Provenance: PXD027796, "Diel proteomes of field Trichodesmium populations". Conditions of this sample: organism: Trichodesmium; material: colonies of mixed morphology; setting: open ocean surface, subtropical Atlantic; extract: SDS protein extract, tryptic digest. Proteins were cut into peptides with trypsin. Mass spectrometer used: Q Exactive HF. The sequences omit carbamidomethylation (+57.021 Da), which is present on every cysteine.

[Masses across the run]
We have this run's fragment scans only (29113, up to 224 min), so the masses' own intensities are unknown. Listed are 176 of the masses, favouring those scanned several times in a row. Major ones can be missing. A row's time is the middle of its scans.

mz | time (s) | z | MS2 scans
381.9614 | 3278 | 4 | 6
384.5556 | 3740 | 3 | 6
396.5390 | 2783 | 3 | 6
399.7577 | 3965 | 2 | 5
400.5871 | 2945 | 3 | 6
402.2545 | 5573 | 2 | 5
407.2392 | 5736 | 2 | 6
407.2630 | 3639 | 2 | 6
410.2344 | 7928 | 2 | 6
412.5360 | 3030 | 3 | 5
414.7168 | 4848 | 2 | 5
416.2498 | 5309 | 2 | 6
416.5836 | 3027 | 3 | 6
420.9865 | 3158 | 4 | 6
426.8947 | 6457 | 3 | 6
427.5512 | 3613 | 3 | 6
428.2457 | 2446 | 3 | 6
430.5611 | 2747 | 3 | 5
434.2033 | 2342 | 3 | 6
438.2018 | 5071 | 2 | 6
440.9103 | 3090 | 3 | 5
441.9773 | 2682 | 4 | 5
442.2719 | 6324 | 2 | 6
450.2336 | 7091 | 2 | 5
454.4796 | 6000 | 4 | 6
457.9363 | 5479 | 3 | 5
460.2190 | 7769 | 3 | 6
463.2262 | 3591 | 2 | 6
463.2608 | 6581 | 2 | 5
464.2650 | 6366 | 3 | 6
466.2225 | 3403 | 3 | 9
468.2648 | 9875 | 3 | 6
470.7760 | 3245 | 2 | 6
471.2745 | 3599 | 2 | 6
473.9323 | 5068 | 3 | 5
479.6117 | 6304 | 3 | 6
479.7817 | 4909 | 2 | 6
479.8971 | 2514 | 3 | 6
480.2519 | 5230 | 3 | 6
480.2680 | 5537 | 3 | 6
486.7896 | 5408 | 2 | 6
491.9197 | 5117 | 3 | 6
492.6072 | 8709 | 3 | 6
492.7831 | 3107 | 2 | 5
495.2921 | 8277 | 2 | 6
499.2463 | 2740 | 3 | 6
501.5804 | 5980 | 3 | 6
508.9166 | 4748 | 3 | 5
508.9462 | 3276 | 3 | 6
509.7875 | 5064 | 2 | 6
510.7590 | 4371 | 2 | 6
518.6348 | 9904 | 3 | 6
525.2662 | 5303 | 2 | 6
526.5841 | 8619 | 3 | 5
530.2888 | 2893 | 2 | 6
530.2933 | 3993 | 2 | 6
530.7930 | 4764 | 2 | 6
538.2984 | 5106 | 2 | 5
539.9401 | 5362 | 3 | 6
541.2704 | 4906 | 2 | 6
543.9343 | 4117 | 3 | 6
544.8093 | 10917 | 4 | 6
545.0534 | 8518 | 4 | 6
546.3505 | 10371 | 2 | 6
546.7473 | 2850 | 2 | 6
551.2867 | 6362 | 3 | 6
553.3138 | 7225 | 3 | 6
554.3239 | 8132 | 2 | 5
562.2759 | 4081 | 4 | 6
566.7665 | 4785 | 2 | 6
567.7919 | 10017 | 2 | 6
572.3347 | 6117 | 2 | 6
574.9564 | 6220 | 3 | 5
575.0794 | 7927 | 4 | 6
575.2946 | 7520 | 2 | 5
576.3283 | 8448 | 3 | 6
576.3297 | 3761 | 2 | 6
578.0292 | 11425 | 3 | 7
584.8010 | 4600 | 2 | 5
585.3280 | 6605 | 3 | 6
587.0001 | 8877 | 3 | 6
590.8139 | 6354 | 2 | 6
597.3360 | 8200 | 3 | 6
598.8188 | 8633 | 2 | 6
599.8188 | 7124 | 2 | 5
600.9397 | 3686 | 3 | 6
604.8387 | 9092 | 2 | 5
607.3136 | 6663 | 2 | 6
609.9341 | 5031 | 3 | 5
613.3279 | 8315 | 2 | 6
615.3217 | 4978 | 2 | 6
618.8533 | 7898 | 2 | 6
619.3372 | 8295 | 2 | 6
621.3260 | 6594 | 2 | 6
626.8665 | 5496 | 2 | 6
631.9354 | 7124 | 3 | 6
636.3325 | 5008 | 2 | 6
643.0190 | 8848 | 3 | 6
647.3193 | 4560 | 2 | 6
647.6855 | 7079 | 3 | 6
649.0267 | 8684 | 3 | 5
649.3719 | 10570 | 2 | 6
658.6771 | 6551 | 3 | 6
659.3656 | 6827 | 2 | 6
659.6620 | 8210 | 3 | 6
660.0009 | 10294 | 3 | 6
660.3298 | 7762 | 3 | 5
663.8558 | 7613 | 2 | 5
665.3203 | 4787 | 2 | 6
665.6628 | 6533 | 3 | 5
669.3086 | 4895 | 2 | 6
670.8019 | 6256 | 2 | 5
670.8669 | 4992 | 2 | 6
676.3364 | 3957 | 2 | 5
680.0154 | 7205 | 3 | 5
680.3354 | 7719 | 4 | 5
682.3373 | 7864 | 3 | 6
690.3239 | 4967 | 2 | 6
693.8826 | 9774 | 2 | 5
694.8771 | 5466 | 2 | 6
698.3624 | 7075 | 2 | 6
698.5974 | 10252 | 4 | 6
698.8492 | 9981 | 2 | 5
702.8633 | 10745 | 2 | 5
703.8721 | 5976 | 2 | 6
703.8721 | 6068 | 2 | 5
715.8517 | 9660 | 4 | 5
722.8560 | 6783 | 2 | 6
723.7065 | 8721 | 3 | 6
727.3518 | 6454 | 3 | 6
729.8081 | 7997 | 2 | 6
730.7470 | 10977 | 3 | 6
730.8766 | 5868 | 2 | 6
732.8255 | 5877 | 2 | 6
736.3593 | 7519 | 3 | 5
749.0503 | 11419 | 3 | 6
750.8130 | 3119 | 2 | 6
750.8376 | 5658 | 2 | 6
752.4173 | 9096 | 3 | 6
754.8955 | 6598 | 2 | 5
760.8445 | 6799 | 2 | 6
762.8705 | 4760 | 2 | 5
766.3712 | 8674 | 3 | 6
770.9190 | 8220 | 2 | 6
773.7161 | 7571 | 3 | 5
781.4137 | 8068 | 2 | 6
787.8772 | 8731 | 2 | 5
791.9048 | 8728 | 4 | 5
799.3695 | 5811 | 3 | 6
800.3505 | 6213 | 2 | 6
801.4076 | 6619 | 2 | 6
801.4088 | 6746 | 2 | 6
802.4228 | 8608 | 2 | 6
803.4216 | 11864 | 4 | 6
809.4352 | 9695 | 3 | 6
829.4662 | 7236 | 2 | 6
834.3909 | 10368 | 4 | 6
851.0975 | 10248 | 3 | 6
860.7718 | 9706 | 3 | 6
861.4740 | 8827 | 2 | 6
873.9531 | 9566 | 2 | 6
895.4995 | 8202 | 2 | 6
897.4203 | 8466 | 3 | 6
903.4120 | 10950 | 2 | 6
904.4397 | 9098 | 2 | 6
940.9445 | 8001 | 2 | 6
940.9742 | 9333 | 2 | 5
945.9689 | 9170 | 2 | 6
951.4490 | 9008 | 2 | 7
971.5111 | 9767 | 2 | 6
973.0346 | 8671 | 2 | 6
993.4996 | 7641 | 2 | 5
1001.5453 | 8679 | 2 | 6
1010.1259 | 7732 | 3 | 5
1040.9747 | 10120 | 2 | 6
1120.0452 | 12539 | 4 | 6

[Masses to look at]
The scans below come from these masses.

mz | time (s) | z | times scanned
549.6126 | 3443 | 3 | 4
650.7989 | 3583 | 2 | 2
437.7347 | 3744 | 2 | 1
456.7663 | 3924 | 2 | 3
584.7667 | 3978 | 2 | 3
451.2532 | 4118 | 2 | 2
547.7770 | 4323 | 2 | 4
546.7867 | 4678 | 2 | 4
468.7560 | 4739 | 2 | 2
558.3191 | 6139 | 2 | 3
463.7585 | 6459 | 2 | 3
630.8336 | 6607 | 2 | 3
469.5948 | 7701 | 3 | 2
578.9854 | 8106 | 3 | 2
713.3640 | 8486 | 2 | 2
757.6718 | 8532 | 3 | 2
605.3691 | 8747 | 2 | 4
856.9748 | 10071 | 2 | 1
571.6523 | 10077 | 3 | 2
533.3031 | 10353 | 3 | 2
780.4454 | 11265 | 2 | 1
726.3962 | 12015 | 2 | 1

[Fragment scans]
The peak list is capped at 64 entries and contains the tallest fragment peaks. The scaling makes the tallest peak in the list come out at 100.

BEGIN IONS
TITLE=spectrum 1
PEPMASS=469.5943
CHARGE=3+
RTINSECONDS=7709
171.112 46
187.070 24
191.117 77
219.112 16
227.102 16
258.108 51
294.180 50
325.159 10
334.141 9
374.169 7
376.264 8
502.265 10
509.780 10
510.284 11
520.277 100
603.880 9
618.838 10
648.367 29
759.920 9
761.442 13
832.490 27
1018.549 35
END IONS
Putative peptide: AVAFGEALKPEFK
Match probability: 99%
Peak identities: 171.112 b2, 187.070 internal GE, 191.117 internal AF-CO, 219.112 internal AF, 227.102 internal PE, 258.108 internal GEA, 294.180 y2, 334.141 internal FGE, 374.169 internal PEF, 502.265 y4-H2O, 509.780 y9(2+), 510.284 y9(2+) isotope, 520.277 y4, 618.838 y11(2+), 648.367 y5, 761.442 y6, 832.490 y7, 1018.549 y9

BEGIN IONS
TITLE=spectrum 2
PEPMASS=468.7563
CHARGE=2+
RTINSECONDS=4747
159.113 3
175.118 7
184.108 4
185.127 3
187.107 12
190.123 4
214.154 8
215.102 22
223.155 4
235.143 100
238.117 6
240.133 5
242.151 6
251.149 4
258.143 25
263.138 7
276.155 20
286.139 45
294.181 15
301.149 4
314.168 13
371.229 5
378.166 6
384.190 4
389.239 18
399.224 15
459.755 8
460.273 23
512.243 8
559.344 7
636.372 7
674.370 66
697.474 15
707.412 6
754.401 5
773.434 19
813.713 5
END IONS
Putative peptide: YVDVALEK
Match probability: 99%
Peak identities: 185.127 internal AL, 187.107 internal VD-CO, 215.102 internal VD, 235.143 a2, 258.143 y2-H2O, 263.138 b2, 276.155 y2, 286.139 internal DVA, 314.168 internal VDV, 371.229 y3-H2O, 378.166 b3, 389.239 y3, 399.224 internal DVAL, 460.273 y4, 559.344 y5, 674.370 y6, 773.434 y7

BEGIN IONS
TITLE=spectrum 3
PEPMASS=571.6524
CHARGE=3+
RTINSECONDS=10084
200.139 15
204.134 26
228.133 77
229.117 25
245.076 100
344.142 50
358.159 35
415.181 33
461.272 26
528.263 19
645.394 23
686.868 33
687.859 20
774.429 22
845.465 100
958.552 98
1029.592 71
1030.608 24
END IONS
Putative peptide: GGIIDEVALAEALKEGK
Match probability: 99%
Peak identities: 200.139 a3, 204.134 y2, 228.133 b3, 229.117 internal ID, 245.076 internal DE, 344.142 internal DEV, 358.159 internal IDE, 415.181 internal DEVA, 461.272 y4, 645.394 y6, 686.868 y13(2+), 774.429 y7, 845.465 y8, 958.552 y9, 1029.592 y10

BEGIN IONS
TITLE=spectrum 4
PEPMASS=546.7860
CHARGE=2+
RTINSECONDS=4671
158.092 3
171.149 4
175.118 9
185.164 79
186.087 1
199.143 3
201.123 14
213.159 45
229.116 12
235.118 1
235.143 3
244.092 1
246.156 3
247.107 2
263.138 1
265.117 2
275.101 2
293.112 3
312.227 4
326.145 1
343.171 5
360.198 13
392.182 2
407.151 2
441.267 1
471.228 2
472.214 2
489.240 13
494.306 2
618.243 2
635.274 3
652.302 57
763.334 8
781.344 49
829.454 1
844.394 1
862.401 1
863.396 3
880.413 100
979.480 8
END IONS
Putative peptide: LVVEFENSR
Match probability: 85%
Lower-ranked matches: anything else (15%)
Peak identities: 158.092 y1-NH3, 171.149 internal VV-CO, 175.118 y1, 185.164 a2, 199.143 internal VV, 201.123 internal VE-CO, 213.159 b2, 229.116 internal VE, 244.092 internal EN, 312.227 b3, 441.267 b4, 635.274 y5-NH3, 652.302 y5, 763.334 y6-H2O, 781.344 y6, 862.401 y7-H2O, 880.413 y7, 979.480 y8

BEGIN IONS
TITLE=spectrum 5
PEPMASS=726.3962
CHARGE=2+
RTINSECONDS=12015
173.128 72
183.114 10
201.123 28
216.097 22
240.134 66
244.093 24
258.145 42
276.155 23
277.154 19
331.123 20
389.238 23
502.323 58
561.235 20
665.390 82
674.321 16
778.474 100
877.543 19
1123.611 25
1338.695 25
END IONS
Putative peptide: LSGADMVIYLLEK
Match probability: 99%
Peak identities: 173.128 a2, 183.114 b2-H2O, 201.123 b2, 216.097 internal SGA, 240.134 b3-H2O, 244.093 internal GAD, 258.145 b3, 276.155 y2, 277.154 internal IY, 331.123 internal SGAD, 389.238 y3, 502.323 y4, 665.390 y5, 674.321 b7, 778.474 y6, 877.543 y7, 1123.611 y9, 1338.695 y12

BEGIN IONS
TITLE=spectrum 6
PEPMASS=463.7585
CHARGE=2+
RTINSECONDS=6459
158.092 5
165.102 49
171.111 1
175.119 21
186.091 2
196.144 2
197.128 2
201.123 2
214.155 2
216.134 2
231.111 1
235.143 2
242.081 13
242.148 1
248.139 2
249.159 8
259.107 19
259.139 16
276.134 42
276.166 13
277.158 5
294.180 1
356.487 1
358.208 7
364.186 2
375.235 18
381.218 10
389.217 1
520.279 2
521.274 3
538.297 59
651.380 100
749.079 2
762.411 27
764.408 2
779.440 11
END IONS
Putative peptide: no confident match

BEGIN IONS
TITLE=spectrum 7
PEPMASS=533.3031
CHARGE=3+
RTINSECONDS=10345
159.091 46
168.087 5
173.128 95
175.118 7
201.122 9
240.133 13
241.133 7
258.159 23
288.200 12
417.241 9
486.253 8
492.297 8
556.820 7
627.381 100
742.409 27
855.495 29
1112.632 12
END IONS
Putative peptide: SLWVEKIDPIELR
Match probability: 99%
Peak identities: 159.091 immonium W, 173.128 a2, 175.118 y1, 201.122 b2, 288.200 y2, 417.241 y3, 486.253 internal EKID, 492.297 y8(2+), 556.820 y9(2+), 627.381 y5, 742.409 y6, 855.495 y7, 1112.632 y9

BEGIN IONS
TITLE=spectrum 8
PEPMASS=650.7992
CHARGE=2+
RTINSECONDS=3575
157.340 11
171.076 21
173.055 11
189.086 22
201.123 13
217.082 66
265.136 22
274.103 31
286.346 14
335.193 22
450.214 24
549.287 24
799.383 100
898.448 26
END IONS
Putative peptide: TDGEVSYVDSTK
Match probability: 99%
Peak identities: 173.055 internal DG, 189.086 a2, 217.082 b2, 274.103 b3, 335.193 y3, 549.287 y5, 799.383 y7, 898.448 y8

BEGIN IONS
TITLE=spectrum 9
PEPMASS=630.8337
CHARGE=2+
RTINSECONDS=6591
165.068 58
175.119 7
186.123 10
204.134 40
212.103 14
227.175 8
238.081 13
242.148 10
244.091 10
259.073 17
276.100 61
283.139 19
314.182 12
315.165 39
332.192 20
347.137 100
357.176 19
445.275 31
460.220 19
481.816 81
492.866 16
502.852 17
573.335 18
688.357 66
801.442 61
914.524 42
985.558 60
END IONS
Putative peptide: MQSLIDQLQGK
Match probability: 95%
Peak identities: 186.123 y2-H2O, 204.134 y2, 227.175 internal LI, 242.148 internal QL, 244.091 internal DQ, 314.182 y3-H2O, 315.165 y3-NH3, 332.192 y3, 347.137 b3, 357.176 internal IDQ, 445.275 y4, 460.220 b4, 573.335 y5, 688.357 y6, 801.442 y7, 914.524 y8

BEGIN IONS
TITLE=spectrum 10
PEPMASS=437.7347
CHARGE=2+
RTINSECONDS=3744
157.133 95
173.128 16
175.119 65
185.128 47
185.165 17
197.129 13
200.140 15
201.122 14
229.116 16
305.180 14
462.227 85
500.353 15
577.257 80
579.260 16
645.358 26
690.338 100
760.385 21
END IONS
Putative peptide: no peptide assigned

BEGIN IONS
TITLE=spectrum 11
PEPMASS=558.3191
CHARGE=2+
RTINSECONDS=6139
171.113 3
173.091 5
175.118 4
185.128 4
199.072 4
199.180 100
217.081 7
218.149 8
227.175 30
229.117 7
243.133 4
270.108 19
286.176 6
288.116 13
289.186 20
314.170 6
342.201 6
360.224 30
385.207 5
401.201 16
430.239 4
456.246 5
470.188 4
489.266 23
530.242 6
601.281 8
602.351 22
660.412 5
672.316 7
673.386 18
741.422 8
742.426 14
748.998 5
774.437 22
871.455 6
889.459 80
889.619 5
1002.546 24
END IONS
Putative peptide: ILDTALEAAAK
Match probability: 99%
Peak identities: 173.091 internal TA, 185.128 internal AL, 199.072 internal DT-H2O, 199.180 a2, 217.081 internal DT, 218.149 y2, 227.175 b2, 229.117 internal LD, 243.133 internal LE, 270.108 internal DTA-H2O, 286.176 internal TAL, 288.116 internal DTA, 289.186 y3, 314.170 internal ALE, 342.201 b3, 360.224 y4, 385.207 internal ALEA, 401.201 internal LDTA, 489.266 y5, 602.351 y6, 673.386 y7, 774.437 y8, 871.455 y9-H2O, 889.459 y9, 1002.546 y10

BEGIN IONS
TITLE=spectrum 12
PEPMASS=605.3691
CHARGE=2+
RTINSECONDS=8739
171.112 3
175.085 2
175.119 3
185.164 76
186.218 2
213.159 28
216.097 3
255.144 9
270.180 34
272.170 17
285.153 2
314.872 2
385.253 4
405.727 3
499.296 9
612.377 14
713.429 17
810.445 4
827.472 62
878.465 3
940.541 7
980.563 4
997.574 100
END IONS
Putative peptide: VIGINTLNLPR
Match probability: 99%
Peak identities: 171.112 internal IG, 175.119 y1, 185.164 a2, 213.159 b2, 216.097 internal NT, 255.144 y2-NH3, 270.180 b3, 272.170 y2, 285.153 internal GIN, 385.253 y3, 405.727 y7-NH3(2+), 499.296 y4, 612.377 y5, 713.429 y6, 810.445 y7-NH3, 827.472 y7, 940.541 y8, 997.574 y9

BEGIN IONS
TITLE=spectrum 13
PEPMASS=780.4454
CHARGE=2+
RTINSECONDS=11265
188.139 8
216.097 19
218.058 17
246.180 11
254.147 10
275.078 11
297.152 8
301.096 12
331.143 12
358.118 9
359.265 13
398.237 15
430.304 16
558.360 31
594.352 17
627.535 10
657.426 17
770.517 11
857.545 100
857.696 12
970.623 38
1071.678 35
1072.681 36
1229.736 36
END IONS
Putative peptide: LGCGTTLSLVQALVK
Match probability: 99%
Peak identities: 218.058 internal GC, 246.180 y2, 275.078 internal GCG, 331.143 b3, 359.265 y3, 430.304 y4, 558.360 y5, 657.426 y6, 770.517 y7, 857.545 y8, 970.623 y9, 1071.678 y10, 1072.681 y10 isotope, 1229.736 y12

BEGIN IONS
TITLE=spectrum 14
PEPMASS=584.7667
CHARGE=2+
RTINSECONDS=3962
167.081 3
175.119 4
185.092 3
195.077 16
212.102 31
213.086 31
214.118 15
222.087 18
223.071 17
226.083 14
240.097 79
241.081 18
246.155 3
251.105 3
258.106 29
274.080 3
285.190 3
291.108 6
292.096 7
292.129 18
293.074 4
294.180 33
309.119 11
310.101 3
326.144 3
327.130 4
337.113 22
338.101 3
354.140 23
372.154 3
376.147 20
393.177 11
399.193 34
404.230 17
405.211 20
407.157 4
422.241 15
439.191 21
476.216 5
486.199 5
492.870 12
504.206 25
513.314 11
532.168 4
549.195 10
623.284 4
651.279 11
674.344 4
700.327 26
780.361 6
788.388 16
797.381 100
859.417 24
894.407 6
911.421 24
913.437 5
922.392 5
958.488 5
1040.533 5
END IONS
Putative peptide: EQNPDYQFK
Match probability: 80%
Lower-ranked matches: anything else (20%)
Peak identities: 185.092 internal PD-CO, 212.102 internal NP, 213.086 internal PD, 240.097 b2-H2O, 241.081 b2-NH3, 258.106 b2, 292.129 internal YQ, 294.180 y2, 327.130 internal NPD, 354.140 b3-H2O, 372.154 b3, 376.147 internal PDY, 399.193 y6(2+), 404.230 y3-H2O, 405.211 y3-NH3, 407.157 internal DYQ, 422.241 y3, 504.206 internal PDYQ, 651.279 internal PDYQF, 700.327 y5, 780.361 y6-NH3, 797.381 y6, 894.407 y7-NH3, 911.421 y7

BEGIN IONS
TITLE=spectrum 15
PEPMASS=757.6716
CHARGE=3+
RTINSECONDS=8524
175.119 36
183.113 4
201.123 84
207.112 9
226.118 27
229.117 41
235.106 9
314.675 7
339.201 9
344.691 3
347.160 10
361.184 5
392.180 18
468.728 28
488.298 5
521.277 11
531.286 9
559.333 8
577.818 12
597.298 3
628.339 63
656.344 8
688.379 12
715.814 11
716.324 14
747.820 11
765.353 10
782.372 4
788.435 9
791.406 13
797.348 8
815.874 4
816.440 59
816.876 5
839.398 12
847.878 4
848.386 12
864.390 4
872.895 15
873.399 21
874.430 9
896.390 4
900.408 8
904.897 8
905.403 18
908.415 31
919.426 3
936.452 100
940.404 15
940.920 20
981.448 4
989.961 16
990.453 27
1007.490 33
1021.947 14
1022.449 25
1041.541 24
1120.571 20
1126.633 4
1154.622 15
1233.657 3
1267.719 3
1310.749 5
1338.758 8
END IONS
Putative peptide: none found

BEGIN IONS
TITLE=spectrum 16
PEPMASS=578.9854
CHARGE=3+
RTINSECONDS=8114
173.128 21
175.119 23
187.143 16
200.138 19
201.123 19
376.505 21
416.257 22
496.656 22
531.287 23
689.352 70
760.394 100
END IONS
Putative peptide: unassigned

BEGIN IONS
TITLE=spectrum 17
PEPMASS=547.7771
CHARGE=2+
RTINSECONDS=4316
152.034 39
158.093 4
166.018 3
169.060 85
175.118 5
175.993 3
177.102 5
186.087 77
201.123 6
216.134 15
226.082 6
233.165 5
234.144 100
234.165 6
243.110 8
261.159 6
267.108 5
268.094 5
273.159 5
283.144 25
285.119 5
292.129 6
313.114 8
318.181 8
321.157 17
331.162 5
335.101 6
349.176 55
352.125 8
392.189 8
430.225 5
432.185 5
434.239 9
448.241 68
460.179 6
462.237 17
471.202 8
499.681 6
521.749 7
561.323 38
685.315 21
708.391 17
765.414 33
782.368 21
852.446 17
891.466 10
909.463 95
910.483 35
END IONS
Putative peptide: GQGSGFIVDSK
Match probability: 99%
Peak identities: 158.093 a2, 169.060 b2-NH3, 186.087 b2, 216.134 y2-H2O, 226.082 b3-NH3, 233.165 internal FI-CO, 234.144 y2, 243.110 b3, 261.159 internal FI, 292.129 internal SGF, 313.114 b4-NH3, 318.181 internal GFI, 331.162 y3-H2O, 349.176 y3, 430.225 y4-H2O, 448.241 y4, 561.323 y5, 708.391 y6, 765.414 y7, 852.446 y8, 891.466 y9-H2O, 909.463 y9

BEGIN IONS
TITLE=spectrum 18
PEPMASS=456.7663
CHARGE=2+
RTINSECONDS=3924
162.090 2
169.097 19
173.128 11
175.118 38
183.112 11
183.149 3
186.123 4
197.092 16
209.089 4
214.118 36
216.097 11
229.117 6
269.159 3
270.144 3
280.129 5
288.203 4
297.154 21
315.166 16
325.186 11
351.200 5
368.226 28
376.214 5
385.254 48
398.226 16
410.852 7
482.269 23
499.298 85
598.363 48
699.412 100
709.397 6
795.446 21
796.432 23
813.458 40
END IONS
Putative peptide: VNTVNPLR
Match probability: 99%
Peak identities: 175.118 y1, 186.123 a2, 197.092 b2-NH3, 214.118 b2, 216.097 internal NT, 288.203 y2, 297.154 b3-H2O, 315.166 b3, 325.186 internal NPL, 368.226 y3-NH3, 385.254 y3, 398.226 y7-H2O(2+), 482.269 y4-NH3, 499.298 y4, 598.363 y5, 699.412 y6, 795.446 y7-H2O, 796.432 y7-NH3, 813.458 y7

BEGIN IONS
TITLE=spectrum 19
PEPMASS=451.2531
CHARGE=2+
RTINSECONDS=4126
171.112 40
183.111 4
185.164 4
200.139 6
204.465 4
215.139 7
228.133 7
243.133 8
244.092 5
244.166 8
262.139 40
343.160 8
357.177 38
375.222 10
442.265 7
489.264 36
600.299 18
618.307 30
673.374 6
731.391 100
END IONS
Putative peptide: no confident match

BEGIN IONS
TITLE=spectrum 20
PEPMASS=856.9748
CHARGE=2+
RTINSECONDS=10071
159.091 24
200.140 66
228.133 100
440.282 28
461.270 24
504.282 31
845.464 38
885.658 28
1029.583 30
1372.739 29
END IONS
Same neutral mass as scan 3, in a different charge state and at about the same time. Recurring here: scan 3's b3, y4, y8 and y10.
Putative peptide: GGIIDEVALAEALKEGK
Match probability: 90%
Peak identities: 200.140 a3, 228.133 b3, 461.270 y4, 845.464 y8, 1029.583 y10, 1372.739 y13

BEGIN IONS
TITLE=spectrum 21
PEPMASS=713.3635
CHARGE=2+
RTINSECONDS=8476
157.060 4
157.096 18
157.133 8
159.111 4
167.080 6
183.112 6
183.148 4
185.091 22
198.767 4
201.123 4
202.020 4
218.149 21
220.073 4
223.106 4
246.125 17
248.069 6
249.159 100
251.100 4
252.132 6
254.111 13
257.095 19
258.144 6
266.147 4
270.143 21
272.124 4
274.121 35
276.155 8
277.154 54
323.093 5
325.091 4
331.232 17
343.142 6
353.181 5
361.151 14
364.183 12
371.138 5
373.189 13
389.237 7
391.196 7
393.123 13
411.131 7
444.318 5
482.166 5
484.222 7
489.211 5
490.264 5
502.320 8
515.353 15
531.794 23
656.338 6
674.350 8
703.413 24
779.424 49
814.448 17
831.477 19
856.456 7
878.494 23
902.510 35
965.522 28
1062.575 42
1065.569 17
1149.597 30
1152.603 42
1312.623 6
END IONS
Putative peptide: ICSYAQGMALIAK
Match probability: 99%
Peak identities: 201.123 y2-NH3, 218.149 y2, 246.125 a2, 274.121 b2, 331.232 y3, 343.142 b3-H2O, 361.151 b3, 373.189 internal GMAL, 393.123 internal CSY-H2O, 411.131 internal CSY, 444.318 y4, 482.166 internal CSYA, 515.353 y5, 703.413 y7, 814.448 y8-NH3, 831.477 y8, 902.510 y9, 1065.569 y10, 1152.603 y11, 1312.623 y12
Probable co-eluting peptide: YLSPSVGGYLIEK (2+, m/z 713.38): 276.155 y2, 277.154 b2, 364.183 b3, 389.237 y3, 502.320 y4, 779.424 y7, 878.494 y8, 965.522 y9, 1062.575 y10

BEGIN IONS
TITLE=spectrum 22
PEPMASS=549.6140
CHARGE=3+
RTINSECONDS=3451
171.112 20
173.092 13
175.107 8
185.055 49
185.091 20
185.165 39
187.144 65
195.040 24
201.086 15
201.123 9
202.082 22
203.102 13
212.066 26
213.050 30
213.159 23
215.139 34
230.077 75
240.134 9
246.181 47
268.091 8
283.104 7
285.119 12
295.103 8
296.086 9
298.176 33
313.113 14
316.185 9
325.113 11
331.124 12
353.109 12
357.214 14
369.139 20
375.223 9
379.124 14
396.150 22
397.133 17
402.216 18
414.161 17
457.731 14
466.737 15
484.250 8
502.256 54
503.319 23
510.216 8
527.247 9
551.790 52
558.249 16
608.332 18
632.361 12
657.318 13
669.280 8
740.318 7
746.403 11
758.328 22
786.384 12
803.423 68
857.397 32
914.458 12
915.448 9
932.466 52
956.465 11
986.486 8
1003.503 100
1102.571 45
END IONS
Putative peptide: DNTTIVAEGNEKEVK
Match probability: 99%
Peak identities: 171.112 internal VA, 173.092 internal AE-CO, 175.107 internal TT-CO, 185.091 internal TT-H2O, 185.165 internal IV-CO, 187.144 internal TI-CO, 201.086 internal AE, 202.082 a2, 203.102 internal TT, 212.066 b2-H2O, 213.050 b2-NH3, 213.159 internal IV, 215.139 internal TI, 230.077 b2, 246.181 y2, 298.176 internal TTI-H2O, 313.113 b3-H2O, 316.185 internal TTI, 331.124 b3, 357.214 y3-H2O, 375.223 y3, 402.216 y7(2+), 414.161 b4-H2O, 457.731 y8-H2O(2+), 466.737 y8(2+), 502.256 y9(2+), 503.319 y4, 527.247 b5-H2O, 551.790 y10(2+), 608.332 y11(2+), 632.361 y5, 746.403 y6, 803.423 y7, 914.458 y8-H2O, 915.448 y8-NH3, 932.466 y8, 986.486 y9-NH3, 1003.503 y9, 1102.571 y10

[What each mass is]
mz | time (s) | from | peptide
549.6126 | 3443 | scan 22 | DNTTIVAEGNEKEVK
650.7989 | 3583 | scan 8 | TDGEVSYVDSTK
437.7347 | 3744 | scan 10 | unassigned
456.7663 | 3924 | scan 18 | VNTVNPLR
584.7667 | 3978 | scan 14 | EQNPDYQFK (uncertain)
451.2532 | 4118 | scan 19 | unassigned
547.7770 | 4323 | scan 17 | GQGSGFIVDSK
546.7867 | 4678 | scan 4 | LVVEFENSR
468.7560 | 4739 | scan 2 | YVDVALEK
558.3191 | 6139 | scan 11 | ILDTALEAAAK
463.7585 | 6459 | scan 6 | unassigned
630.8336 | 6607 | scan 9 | MQSLIDQLQGK
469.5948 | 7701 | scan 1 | AVAFGEALKPEFK
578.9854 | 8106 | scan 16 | unassigned
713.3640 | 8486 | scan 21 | ICSYAQGMALIAK
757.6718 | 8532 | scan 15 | unassigned
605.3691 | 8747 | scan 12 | VIGINTLNLPR
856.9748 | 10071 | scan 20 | GGIIDEVALAEALKEGK
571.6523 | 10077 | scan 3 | GGIIDEVALAEALKEGK
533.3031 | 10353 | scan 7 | SLWVEKIDPIELR
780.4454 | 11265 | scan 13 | LGCGTTLSLVQALVK
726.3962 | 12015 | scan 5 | LSGADMVIYLLEK